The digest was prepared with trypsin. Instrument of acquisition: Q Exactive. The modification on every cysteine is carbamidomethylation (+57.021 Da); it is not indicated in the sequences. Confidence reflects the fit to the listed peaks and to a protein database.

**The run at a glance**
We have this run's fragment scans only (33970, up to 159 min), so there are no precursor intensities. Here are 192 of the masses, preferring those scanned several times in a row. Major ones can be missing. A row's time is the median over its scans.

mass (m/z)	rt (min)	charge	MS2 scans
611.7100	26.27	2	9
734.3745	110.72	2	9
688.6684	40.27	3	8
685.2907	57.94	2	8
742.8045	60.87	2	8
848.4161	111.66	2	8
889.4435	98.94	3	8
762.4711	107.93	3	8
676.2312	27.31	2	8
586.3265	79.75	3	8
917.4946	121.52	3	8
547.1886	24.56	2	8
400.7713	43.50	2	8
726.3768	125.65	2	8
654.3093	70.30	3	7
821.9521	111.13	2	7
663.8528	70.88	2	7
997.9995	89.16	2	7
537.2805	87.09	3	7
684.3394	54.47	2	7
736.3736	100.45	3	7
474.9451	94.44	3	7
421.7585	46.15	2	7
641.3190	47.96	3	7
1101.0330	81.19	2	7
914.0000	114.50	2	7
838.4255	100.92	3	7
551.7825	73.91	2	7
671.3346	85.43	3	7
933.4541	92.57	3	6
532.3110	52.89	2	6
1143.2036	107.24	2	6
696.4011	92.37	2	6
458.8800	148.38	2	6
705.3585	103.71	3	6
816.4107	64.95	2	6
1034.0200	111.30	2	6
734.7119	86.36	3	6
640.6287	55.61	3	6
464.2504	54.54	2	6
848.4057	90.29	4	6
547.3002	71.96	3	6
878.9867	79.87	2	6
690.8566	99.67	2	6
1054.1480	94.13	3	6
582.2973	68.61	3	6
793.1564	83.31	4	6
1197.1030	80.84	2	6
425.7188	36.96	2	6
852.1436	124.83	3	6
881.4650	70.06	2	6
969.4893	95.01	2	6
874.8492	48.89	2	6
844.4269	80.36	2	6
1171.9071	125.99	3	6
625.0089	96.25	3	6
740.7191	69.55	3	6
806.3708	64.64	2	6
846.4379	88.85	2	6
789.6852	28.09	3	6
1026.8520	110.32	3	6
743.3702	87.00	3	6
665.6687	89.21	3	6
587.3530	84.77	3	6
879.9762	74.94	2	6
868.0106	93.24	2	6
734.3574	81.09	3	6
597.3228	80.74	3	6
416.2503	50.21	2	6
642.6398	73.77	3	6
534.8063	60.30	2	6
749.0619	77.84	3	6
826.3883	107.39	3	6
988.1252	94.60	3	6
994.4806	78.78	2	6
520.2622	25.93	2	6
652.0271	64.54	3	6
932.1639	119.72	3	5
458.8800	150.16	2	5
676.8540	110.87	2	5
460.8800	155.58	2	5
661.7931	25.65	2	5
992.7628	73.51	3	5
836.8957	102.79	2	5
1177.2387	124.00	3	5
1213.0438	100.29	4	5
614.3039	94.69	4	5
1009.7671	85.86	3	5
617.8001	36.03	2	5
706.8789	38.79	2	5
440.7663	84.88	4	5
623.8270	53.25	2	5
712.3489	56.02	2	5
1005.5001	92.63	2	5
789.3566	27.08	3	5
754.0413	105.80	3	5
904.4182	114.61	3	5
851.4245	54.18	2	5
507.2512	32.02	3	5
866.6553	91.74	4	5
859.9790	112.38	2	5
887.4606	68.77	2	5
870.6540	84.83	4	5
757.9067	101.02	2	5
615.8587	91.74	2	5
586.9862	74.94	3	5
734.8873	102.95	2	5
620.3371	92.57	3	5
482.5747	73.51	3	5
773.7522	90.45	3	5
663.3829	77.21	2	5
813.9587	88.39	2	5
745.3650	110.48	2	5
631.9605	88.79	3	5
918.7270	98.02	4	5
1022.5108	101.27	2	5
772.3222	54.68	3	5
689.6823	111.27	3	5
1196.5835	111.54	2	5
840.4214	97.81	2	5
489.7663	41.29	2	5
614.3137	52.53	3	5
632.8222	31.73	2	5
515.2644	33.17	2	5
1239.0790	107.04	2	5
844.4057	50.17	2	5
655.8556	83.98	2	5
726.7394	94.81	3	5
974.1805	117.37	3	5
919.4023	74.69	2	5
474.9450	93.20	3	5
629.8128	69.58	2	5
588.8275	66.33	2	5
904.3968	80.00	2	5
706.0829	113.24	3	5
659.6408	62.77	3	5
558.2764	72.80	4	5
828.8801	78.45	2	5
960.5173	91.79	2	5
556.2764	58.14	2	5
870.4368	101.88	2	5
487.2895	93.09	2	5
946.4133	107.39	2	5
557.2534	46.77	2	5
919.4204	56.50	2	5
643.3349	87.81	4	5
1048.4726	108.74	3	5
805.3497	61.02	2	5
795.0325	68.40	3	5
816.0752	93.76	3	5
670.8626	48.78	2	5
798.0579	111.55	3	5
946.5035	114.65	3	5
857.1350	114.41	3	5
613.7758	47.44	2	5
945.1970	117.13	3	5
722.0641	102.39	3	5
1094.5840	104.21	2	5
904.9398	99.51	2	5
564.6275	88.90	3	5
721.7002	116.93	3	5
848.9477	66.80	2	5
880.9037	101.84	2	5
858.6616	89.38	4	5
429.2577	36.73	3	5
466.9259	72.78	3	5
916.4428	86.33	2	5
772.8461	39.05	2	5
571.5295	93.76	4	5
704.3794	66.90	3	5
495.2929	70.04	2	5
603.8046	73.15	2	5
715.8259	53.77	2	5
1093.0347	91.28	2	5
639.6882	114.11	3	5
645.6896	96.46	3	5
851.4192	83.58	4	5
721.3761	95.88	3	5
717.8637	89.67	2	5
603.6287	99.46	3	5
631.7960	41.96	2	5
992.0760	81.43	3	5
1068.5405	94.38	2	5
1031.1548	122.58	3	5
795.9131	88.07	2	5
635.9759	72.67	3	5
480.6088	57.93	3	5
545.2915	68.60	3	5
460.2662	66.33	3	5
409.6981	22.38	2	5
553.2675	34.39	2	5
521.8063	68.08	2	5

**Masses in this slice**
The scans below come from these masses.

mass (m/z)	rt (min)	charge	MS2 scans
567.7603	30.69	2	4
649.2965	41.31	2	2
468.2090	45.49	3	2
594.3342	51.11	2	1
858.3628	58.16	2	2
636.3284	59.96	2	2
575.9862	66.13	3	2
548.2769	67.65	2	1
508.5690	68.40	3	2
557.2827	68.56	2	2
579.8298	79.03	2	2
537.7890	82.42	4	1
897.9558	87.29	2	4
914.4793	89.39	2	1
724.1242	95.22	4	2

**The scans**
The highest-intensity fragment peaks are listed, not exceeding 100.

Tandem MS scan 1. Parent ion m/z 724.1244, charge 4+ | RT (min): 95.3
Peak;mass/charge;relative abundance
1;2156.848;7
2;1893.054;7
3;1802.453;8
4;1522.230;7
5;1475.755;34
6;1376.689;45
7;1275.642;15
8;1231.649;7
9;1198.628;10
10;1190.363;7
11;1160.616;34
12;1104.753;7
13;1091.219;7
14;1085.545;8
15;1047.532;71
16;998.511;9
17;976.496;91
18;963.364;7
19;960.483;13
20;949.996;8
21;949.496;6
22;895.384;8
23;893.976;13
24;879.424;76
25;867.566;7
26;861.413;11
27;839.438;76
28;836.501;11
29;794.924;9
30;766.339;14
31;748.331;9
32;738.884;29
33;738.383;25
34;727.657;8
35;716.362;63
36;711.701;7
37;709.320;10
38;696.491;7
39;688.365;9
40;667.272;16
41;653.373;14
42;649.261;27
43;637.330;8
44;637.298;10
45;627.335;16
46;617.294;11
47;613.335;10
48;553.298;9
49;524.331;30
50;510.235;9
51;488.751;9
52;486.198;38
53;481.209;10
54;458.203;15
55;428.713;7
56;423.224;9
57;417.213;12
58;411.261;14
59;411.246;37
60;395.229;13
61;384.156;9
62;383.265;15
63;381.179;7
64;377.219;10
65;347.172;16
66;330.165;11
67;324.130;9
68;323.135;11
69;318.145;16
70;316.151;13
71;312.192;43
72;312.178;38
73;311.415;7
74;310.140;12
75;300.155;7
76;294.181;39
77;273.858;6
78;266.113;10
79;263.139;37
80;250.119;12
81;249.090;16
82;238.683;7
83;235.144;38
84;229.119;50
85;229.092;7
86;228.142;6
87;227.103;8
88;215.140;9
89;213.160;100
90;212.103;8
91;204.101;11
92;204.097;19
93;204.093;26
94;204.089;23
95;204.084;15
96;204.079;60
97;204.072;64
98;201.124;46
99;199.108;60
Fragment ions: b_2 213.16, y_8 976.50, y_7 839.44, b_8 879.42, y_9 1047.53, b_7 716.36, internal PT 199.11, internal VE 229.12, internal VT 201.12, y_12 1376.69, internal PTI 312.19, internal PTI-H2O 294.18, y_2 312.18, internal YV-CO 235.14, y_3 411.25, internal YV 263.14, y_13 1475.76, y_10 1160.62, y_4 524.33, y_13²⁺ M+1 738.88, y_13²⁺ 738.38, internal PTIVTD 627.34, internal PGY 318.15, y_11 1275.64, internal PTIV 411.26, y_5 653.37, internal VTD 316.15, y_16²⁺ 893.98, b_9-H2O 960.48, internal TDL 330.17, b_8-H2O 861.41, internal PGYY 481.21, internal PGYYVE 709.32, a_7 688.37, y_8²⁺ 488.75, internal GYY 384.16, internal TI 215.14, y_14²⁺ 794.92, internal AHD 324.13, b_6 553.30, y_17-H2O²⁺ M+1 950.00, b_20²⁺ 1085.55, internal GPG 212.10, internal EP 227.10, internal LEG 300.16, y_17-H2O²⁺ 949.50
Proposed peptides:
1) VLEGPGYYVEPTIVTDLAHDAEIVHR, probability 99%

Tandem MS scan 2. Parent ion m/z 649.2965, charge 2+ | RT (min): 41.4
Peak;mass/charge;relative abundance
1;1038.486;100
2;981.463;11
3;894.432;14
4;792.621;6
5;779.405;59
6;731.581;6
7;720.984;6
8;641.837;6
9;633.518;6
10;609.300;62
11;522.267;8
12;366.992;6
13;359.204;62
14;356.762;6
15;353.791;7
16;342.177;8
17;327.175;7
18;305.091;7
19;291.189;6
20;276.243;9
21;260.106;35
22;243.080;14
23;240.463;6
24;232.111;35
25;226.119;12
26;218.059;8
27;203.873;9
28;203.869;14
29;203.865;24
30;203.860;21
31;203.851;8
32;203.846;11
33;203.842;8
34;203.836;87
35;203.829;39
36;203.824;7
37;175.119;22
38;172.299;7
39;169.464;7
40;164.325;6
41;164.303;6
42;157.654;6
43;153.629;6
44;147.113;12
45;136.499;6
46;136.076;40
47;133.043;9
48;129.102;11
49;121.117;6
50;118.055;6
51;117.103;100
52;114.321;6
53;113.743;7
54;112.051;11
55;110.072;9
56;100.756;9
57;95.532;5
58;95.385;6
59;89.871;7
Fragment ions: -
Proposed peptides: no reliable match

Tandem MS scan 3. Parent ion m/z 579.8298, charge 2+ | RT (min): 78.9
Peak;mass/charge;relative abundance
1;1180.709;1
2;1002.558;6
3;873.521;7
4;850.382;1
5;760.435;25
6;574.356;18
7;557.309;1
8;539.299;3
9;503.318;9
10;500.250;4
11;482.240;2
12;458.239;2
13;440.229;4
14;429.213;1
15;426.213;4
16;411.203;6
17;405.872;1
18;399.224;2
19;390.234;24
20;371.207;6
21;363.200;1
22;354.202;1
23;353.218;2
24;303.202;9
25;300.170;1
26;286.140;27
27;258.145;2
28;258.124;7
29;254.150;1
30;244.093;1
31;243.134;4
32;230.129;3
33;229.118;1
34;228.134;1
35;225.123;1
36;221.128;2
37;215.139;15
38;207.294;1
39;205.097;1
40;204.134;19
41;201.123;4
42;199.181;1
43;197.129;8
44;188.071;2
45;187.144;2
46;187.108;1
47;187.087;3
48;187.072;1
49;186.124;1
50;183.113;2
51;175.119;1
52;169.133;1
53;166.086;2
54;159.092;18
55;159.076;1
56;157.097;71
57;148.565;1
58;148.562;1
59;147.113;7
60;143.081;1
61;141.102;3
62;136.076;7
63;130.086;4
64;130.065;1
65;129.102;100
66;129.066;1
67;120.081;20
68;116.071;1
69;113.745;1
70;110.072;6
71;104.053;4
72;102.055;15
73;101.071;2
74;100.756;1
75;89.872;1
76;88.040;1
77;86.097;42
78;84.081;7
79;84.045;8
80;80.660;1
Fragment ions: a_2 129.10, b_2 157.10, Imm-L/I 86.10, b_3 286.14, y_7 760.44, y_4 390.23, y_2 204.13, y_6 574.36, Imm-W 159.09, Imm-E 102.06, internal EI-CO 215.14, y_5 503.32, y_3 303.20, Imm-E-H2O 84.05, y_1 147.11, y_8 873.52, Imm-K-NH3 84.08, internal WA 258.12, internal IWA 371.21, internal EIW-H2O 411.20, y_9 1002.56, internal EIWA 500.25, y_1-NH3 130.09, internal IS 201.12, internal EI 243.13, internal WA-CO 230.13, internal IS-H2O 183.11, b_4 399.22, internal WAIS 458.24, a_3 258.15, internal IW 300.17, internal EIW 429.21, internal EI-H2O 225.12, y_2-H2O 186.12, internal VE 229.12, y_2-NH3 187.11
Proposed peptides:
1) GVEIWAISVGK, probability 99%

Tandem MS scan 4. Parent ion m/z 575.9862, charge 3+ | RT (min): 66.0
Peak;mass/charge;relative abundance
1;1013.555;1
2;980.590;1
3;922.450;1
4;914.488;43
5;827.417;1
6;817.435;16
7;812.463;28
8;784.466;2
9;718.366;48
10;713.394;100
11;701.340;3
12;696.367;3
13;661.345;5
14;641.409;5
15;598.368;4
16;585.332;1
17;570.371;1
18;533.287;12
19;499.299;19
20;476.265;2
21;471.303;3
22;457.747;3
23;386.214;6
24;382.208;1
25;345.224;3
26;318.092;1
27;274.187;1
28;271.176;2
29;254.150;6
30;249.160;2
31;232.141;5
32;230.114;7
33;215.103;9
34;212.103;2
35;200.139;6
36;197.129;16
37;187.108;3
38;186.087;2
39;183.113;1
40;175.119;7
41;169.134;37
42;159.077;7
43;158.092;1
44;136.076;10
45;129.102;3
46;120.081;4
Fragment ions: b_7 713.39, y_7 718.37, y_9 914.49, internal VP-CO 169.13, b_8 812.46, b_5 499.30, y_8 817.44, internal VP 197.13, y_5 533.29, internal VD 215.10, y_1 175.12, internal TGA 230.11, internal TG 159.08, internal PVG 254.15, b_4 386.21, y_2 232.14, y_6 661.35, b_6 598.37, a_5 471.30, internal VD-CO 187.11, y_3 345.22, y_9²⁺ 457.75, b_7-NH3 696.37, y_7-NH3 701.34, a_8 784.47, internal GQ 186.09, y_4 476.27, internal TGA-H2O 212.10, b_3²⁺ 158.09, internal PVGQ 382.21, a_6 570.37, y_10 1013.56
Proposed peptides:
1) RTGAIVDVPVGQGMLGR, probability 99%

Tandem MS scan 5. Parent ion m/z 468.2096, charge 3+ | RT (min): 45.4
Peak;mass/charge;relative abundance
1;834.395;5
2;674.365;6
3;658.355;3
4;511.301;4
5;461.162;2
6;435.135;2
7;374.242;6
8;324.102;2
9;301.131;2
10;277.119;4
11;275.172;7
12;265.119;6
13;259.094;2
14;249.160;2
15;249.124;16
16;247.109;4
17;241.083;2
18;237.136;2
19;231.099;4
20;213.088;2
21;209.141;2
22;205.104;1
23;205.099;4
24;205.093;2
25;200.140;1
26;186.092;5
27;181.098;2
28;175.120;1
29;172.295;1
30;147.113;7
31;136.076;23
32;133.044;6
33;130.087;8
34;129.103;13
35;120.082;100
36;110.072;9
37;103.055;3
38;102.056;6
Fragment ions: Imm-F 120.08, Imm-Y 136.08, a_2 249.12, y_1-H2O 129.10, Imm-H 110.07, y_1-NH3 130.09, y_1 147.11, y_3 275.17, Imm-C(cam) 133.04, Imm-E 102.06, y_4 374.24, y_6 674.37, y_7 834.40, y_5 511.30, internal EE-CO 231.10, b_2 277.12, internal YH 301.13, internal HV 237.14, internal YC 324.10, internal EE-H2O 241.08, internal CYH 461.16, internal EE 259.09, internal HV-CO 209.14, y_2-H2O 200.14
Proposed peptides:
1) FEEYCYHVGAK, probability 99%

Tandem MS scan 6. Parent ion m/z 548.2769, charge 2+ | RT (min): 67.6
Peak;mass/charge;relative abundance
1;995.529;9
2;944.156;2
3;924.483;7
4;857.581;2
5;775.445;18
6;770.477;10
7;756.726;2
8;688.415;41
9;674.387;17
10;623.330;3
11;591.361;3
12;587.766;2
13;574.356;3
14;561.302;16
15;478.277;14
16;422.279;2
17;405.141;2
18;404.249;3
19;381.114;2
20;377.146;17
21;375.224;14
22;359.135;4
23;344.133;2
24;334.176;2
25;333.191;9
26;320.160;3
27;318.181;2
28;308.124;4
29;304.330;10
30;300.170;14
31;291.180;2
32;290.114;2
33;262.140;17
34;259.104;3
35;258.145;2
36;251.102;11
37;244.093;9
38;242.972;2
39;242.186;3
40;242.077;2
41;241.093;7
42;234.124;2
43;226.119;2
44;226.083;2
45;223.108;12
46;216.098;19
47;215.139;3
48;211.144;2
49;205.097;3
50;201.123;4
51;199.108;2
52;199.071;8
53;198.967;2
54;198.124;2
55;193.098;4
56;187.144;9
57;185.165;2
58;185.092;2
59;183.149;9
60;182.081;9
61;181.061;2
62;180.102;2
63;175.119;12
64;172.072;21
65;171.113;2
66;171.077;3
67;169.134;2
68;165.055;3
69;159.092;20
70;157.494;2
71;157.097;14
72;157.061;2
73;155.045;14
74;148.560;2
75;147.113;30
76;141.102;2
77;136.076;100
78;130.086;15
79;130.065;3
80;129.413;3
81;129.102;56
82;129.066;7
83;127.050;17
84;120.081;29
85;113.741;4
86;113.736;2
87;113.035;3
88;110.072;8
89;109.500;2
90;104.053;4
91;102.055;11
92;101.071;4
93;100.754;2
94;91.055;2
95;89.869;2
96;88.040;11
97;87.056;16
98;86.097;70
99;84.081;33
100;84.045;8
Fragment ions: Imm-Y 136.08, Imm-L/I 86.10, y_1-H2O 129.10, Imm-K-NH3 84.08, y_1 147.11, b_2 172.07, Imm-W 159.09, y_5 674.39, y_2 262.14, Imm-N 87.06, y_4 561.30, y_1-NH3 130.09, y_3 375.22, b_2-NH3 155.05, Imm-D 88.04, y_7 924.48, b_3-H2O 241.09, b_3 259.10, b_4-NH3 405.14, b_3-NH3 242.08
Proposed peptides:
1) GNSYLWLDK, probability 98%
Apparently also in the isolation window: VGYSPIGFVR/2 at m/z 547.80, with b_2 157.10, y_1 175.12, b_3 320.16, y_4 478.28, y_5 591.36, y_6 688.42, y_7 775.45, y_9 995.53

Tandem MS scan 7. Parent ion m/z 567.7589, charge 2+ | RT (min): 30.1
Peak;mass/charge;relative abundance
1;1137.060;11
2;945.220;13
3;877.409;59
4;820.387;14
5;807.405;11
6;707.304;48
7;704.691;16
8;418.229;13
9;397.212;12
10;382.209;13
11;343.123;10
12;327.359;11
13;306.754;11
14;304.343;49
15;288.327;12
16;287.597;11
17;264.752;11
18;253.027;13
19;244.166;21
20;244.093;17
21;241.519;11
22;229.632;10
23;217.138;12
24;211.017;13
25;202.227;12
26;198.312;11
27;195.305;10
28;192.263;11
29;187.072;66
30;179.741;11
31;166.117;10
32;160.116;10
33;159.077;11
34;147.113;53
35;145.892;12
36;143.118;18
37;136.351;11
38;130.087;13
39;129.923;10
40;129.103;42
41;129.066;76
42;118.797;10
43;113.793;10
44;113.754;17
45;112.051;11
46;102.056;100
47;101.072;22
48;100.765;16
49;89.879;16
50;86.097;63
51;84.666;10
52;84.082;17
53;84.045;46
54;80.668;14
Fragment ions: -
Proposed peptides: no peptide assigned

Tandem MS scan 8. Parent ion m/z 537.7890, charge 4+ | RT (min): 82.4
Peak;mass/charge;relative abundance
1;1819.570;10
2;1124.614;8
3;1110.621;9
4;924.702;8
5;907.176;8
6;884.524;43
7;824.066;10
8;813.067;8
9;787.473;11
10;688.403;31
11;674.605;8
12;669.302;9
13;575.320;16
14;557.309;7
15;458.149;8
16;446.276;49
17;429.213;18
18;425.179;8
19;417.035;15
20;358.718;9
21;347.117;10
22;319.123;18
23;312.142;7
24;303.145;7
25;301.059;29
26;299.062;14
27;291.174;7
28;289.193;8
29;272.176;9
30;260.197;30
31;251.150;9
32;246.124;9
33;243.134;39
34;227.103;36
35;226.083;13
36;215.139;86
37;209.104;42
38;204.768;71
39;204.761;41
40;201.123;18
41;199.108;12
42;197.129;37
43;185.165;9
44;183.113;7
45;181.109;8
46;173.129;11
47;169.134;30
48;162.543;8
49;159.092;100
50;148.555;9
Fragment ions: Imm-W 159.09, a_2 215.14, y_3 446.28, y_7 884.52, internal HA 209.10, b_2 243.13, internal PV 197.13, internal PE 227.10, y_5 688.40, y_2 260.20, internal PV-CO 169.13, internal IEW 429.21, internal CW-CO 319.12, y_4 575.32, internal PE-CO 199.11, y_6 787.47, internal CW 347.12, internal IH 251.15, y_9 1110.62, internal HA-CO 181.11, y_4-H2O 557.31
Proposed peptides:
1) LECWIHAKPEPVIEWLK, probability 98%

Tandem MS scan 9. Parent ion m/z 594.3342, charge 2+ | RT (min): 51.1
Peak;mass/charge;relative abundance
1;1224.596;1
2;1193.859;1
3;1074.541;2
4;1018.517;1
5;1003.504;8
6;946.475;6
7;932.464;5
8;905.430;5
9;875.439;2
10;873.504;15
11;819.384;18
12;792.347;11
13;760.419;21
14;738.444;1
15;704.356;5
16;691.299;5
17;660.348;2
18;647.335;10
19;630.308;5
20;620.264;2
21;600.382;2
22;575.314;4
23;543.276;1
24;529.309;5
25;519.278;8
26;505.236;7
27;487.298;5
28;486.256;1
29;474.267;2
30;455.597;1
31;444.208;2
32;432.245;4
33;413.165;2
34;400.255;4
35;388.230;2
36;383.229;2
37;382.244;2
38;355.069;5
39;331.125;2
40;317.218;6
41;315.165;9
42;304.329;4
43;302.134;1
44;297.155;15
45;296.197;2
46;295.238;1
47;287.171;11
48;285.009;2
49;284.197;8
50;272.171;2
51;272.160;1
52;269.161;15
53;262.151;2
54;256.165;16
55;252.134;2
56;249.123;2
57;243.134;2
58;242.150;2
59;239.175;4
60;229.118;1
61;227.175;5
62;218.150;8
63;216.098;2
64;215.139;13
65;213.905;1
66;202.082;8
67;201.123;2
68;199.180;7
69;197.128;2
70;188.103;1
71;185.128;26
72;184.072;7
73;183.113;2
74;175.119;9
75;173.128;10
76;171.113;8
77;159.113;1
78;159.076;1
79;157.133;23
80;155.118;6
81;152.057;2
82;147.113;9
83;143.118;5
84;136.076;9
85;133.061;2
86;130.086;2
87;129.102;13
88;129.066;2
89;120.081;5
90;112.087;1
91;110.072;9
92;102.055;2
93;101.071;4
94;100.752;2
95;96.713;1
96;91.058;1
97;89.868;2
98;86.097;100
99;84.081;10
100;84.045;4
Fragment ions: Imm-L/I 86.10, y_7 760.42, y_8 873.50, b_4-H2O 297.16, y_1-H2O 129.10, a_4 287.17, Imm-K-NH3 84.08, y_6 647.34, b_4 315.17, y_1 147.11, y_5 519.28, y_2 218.15, b_3 202.08, b_3-H2O 184.07, y_3 317.22, y_6-NH3 630.31, Imm-Q-NH3 84.05, y_4 432.25, Imm-Q 101.07, y_1-NH3 130.09, internal QSD 331.13, y_2-NH3 201.12, internal LQSD 444.21, internal SDV 302.13
Proposed peptides:
1) GGSIILQSDVAK, probability 99%
Apparently also in the isolation window: LAAIDETGIER/2 at m/z 594.32, with y_1 175.12, b_2 185.13, b_3 256.17, y_4 474.27, y_5 575.31, y_6 704.36, y_7 819.38, y_8 932.46, y_9 1003.50, y_10 1074.54

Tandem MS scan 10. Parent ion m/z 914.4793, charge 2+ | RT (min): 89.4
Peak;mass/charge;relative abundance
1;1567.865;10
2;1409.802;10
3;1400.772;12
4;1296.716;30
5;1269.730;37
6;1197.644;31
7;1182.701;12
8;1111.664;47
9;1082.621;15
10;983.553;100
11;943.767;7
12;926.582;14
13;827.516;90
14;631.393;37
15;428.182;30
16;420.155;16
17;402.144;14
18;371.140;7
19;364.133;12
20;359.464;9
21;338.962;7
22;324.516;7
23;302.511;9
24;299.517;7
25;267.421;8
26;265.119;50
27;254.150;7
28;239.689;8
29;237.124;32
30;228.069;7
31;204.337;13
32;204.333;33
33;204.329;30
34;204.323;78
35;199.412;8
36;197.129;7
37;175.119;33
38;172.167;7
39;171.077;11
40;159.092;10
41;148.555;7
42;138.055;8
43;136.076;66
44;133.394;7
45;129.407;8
Fragment ions: y_7 827.52, Imm-Y 136.08, b_2 265.12, y_10 1111.66, y_12 1269.73, y_5 631.39, y_1 175.12, a_2 237.12, b_3 428.18, y_8 926.58, y_11 1182.70, y_13 1400.77, internal VP 197.13
Proposed peptides:
1) TYYMSAGQVPVPIVFR, probability 99%

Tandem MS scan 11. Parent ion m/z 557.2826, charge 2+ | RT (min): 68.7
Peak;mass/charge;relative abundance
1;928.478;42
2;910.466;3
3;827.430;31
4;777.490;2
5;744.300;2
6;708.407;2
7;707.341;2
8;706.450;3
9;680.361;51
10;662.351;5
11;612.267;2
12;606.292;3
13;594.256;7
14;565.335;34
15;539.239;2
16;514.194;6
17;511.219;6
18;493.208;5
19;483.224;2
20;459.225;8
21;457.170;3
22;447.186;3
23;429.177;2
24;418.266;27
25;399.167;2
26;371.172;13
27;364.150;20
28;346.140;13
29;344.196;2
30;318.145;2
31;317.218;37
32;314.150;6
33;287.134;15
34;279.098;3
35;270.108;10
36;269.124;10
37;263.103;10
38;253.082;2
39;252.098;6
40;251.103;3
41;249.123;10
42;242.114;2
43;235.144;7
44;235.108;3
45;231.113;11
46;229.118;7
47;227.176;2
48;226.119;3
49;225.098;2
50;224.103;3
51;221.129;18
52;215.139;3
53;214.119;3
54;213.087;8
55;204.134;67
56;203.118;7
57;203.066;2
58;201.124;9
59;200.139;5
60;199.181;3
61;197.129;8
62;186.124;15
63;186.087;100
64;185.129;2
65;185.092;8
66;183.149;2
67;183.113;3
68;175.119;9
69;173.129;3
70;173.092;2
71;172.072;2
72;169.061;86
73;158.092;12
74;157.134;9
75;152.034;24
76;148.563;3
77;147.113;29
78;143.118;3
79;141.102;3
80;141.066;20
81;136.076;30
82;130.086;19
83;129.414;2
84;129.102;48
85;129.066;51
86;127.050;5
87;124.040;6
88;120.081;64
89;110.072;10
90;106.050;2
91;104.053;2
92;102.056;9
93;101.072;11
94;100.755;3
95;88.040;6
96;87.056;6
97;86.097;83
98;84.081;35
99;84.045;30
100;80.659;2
Fragment ions: b_2 186.09, b_2-NH3 169.06, Imm-L/I 86.10, y_2 204.13, Imm-F 120.08, y_6 680.36, y_1-H2O 129.10, y_8 928.48, y_3 317.22, Imm-K-NH3 84.08, y_5 565.34, y_7 827.43, Imm-Q-NH3 84.05, y_1 147.11, y_4 418.27, internal TFD 364.15, y_1-NH3 130.09, internal TF-CO 221.13, y_2-H2O 186.12, b_3 287.13, internal TFD-H2O 346.14, a_2 158.09, Imm-Q 101.07, internal TF-H2O 231.11, b_3-NH3 270.11, internal FD 263.10, b_3-H2O 269.12, internal TF 249.12, internal TL-H2O 197.13, Imm-D 88.04, internal TFDF 511.22, y_6-H2O 662.35, y_8-H2O 910.47, internal TL 215.14, internal FD-CO 235.11
Proposed peptides:
1) GQTFDFTLGK, probability 99%

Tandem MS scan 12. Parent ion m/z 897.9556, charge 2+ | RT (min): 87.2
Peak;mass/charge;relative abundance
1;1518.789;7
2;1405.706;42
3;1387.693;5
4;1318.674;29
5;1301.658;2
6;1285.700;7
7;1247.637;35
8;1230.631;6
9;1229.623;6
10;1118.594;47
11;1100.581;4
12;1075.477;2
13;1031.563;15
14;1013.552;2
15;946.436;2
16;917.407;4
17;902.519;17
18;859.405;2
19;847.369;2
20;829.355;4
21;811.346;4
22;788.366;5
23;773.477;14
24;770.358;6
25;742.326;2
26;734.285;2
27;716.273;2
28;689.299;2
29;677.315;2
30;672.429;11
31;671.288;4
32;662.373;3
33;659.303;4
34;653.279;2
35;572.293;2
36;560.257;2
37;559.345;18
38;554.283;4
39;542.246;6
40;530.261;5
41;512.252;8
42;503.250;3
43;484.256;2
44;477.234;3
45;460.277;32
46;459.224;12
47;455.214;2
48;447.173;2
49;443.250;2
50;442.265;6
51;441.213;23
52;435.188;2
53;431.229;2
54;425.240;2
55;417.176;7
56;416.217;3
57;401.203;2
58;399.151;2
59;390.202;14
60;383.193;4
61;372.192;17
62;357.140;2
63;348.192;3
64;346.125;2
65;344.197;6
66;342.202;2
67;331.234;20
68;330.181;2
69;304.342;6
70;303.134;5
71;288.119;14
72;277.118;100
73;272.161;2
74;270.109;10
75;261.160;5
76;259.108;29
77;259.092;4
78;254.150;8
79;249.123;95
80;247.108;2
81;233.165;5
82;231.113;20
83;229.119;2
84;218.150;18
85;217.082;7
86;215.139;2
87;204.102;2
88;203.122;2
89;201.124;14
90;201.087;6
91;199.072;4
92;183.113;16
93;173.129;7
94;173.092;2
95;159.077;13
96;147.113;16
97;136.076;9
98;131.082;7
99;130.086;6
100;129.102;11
Fragment ions: b_2 277.12, a_2 249.12, y_10 1118.59, y_13 1405.71, y_11 1247.64, y_4 460.28, b_2-H2O 259.11, y_12 1318.67, y_3 331.23, y_2 218.15, y_5 559.35, y_8 902.52, b_3-H2O 372.19, y_1 147.11, y_9 1031.56, y_7 773.48, b_3 390.20, y_2-NH3 201.12, internal SAE 288.12, internal SA 159.08, b_4-H2O 459.22, y_1-H2O 129.10, y_6 672.43, internal SAE-H2O 270.11, internal LSA-H2O 254.15, internal SA-CO 131.08, y_14 1518.79, internal ES 217.08, internal AE 201.09, y_11-H2O M+1 1230.63, y_4-H2O 442.27, y_11-H2O 1229.62, y_1-NH3 130.09, y_13-H2O 1387.69, b_5-H2O 530.26, internal FL-CO 233.17, internal FL 261.16, b_6-H2O 659.30, internal ES-H2O 199.07, internal EE 259.09, y_10-H2O 1100.58, internal FLS 348.19, b_4 477.23, y_4-NH3 443.25, internal ESE 346.13, internal LVE 342.20, internal LSA 272.16, internal AE-CO 173.09, internal LSAE 401.20, y_12-NH3 1301.66, y_9-H2O 1013.55, b_6 677.32, internal TL 215.14, internal FLS-H2O 330.18, internal VE 229.12, internal SEET 447.17
Proposed peptides:
1) EFLSAESEETLVELAK, probability 99%

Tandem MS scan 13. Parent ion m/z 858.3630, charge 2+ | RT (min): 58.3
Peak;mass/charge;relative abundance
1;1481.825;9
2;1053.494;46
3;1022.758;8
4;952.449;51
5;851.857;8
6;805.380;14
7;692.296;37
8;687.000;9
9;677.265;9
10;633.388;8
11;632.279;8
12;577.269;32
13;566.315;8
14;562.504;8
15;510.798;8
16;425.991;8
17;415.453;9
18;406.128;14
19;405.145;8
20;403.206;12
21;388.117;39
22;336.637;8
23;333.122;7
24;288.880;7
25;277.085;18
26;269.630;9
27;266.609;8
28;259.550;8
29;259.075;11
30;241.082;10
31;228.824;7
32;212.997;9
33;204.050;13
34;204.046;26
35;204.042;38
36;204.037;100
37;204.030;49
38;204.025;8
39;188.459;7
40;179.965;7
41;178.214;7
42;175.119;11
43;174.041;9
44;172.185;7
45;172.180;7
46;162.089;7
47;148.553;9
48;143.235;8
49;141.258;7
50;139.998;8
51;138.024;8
Fragment ions: y_10 952.45, y_11 1053.49, b_3-H2O 388.12, y_8 692.30, y_7 577.27, y_9 805.38, b_3 406.13, y_5 403.21, y_1 175.12, b_2-H2O 241.08, internal M[Oxidation]EQ 405.15
Proposed peptides:
1) [Acetyl]-SEM[Oxidation]EQTFLDSSGGGGR, probability 99%

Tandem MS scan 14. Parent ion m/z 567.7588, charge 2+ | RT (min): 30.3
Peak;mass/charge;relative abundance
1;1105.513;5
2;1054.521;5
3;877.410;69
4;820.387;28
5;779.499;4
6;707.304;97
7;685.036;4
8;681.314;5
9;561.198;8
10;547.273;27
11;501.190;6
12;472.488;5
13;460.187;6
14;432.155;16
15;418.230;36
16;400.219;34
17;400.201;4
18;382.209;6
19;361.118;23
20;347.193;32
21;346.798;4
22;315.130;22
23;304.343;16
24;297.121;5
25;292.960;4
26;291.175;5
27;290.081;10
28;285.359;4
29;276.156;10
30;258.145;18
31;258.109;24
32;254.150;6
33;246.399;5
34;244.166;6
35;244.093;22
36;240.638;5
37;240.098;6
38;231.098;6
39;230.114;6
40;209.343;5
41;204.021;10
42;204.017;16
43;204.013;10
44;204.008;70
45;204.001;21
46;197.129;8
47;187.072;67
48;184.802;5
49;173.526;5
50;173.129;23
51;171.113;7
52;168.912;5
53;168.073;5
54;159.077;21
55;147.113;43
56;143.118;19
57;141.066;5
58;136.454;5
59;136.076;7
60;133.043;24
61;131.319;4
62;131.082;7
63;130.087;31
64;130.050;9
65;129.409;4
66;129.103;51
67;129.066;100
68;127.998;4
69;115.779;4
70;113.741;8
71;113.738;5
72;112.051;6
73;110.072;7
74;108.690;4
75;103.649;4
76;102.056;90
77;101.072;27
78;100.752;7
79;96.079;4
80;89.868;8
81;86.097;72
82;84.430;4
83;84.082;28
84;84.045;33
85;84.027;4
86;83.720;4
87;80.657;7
Fragment ions: -
Proposed peptides: unassigned

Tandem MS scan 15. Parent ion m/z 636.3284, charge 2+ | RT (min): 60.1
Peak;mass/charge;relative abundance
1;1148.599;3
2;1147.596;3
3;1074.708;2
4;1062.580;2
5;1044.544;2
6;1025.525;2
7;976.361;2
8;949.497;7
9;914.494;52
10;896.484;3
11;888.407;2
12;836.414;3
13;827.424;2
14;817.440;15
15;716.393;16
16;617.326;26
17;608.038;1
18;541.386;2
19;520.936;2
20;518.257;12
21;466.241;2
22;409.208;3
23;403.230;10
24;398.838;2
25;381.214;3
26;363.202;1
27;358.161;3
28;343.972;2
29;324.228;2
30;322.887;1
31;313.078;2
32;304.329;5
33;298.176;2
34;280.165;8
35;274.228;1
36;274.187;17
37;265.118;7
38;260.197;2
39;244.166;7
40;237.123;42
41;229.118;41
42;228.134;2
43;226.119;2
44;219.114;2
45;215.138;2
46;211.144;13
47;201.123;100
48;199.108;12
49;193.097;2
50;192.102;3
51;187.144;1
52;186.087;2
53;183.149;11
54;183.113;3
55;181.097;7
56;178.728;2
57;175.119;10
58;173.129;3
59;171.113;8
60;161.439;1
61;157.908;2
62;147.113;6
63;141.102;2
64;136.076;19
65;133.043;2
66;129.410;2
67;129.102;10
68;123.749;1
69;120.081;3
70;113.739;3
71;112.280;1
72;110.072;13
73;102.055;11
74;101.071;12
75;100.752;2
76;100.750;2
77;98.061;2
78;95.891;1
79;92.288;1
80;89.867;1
Fragment ions: a_2 201.12, y_8 914.49, b_2 229.12, y_5 617.33, y_2 274.19, y_6 716.39, y_7 817.44, internal PT 199.11, y_4 518.26, Imm-E 102.06, y_1 175.12, y_3 403.23, internal PT-CO 171.11, internal PTV-H2O 280.17, internal PT-H2O 181.10, b_3 358.16, y_8-H2O 896.48, internal PTV 298.18, y_9-H2O 1025.53
Proposed peptides:
1) DLEPTVVDEVR, probability 99%

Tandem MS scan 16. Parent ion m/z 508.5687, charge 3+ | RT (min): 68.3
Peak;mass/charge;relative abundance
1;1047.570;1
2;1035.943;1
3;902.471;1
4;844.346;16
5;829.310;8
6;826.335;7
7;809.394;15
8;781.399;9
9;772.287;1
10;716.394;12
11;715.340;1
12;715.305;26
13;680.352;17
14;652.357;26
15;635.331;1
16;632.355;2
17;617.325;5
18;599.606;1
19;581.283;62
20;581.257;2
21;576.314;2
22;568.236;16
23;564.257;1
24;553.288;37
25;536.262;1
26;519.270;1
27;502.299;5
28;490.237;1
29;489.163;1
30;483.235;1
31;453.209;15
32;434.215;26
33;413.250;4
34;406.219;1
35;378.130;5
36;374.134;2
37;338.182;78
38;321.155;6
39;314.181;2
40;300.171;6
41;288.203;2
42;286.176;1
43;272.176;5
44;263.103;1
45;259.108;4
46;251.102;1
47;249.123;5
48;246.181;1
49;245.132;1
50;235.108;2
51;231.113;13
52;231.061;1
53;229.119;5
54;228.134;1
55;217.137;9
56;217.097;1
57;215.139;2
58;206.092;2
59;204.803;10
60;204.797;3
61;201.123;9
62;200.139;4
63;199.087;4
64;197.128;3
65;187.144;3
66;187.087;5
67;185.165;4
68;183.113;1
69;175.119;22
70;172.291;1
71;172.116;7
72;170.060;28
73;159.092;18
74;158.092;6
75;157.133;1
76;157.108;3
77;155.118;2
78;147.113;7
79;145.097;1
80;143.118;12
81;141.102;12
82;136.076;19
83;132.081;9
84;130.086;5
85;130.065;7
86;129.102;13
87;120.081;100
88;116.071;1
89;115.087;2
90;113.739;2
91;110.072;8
Fragment ions: Imm-F 120.08, y_2 338.18, b_5 581.28, a_5 553.29, a_6 652.36, y_5 715.31, b_4 434.22, y_1 175.12, Imm-Y 136.08, b_6 680.35, y_4 568.24, y_6 844.35, b_7 809.39, y_3 453.21, a_7 781.40, internal VE-CO 201.12, y_6-H2O 826.34, y_2-NH3 321.16, y_1-NH3 158.09, internal VE 229.12, internal FDD 378.13, y_1-H2O 157.11, internal FD-CO 235.11, a_4 406.22, internal FD 263.10, b_5-NH3 564.26, internal DD 231.06
Proposed peptides:
1) RGYGFVEFDDYR, probability 99%

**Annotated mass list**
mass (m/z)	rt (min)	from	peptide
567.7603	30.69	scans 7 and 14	unassigned
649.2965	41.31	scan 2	unassigned
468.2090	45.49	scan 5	FEEYCYHVGAK
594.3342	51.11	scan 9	GGSIILQSDVAK
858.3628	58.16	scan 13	[Acetyl]-SEM[Oxidation]EQTFLDSSGGGGR
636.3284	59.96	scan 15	DLEPTVVDEVR
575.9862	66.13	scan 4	RTGAIVDVPVGQGMLGR
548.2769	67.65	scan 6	GNSYLWLDK
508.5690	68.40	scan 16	RGYGFVEFDDYR
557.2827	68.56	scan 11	GQTFDFTLGK
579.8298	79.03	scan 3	GVEIWAISVGK
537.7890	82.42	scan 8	LECWIHAKPEPVIEWLK
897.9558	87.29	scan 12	EFLSAESEETLVELAK
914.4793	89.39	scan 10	TYYMSAGQVPVPIVFR
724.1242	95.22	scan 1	VLEGPGYYVEPTIVTDLAHDAEIVHR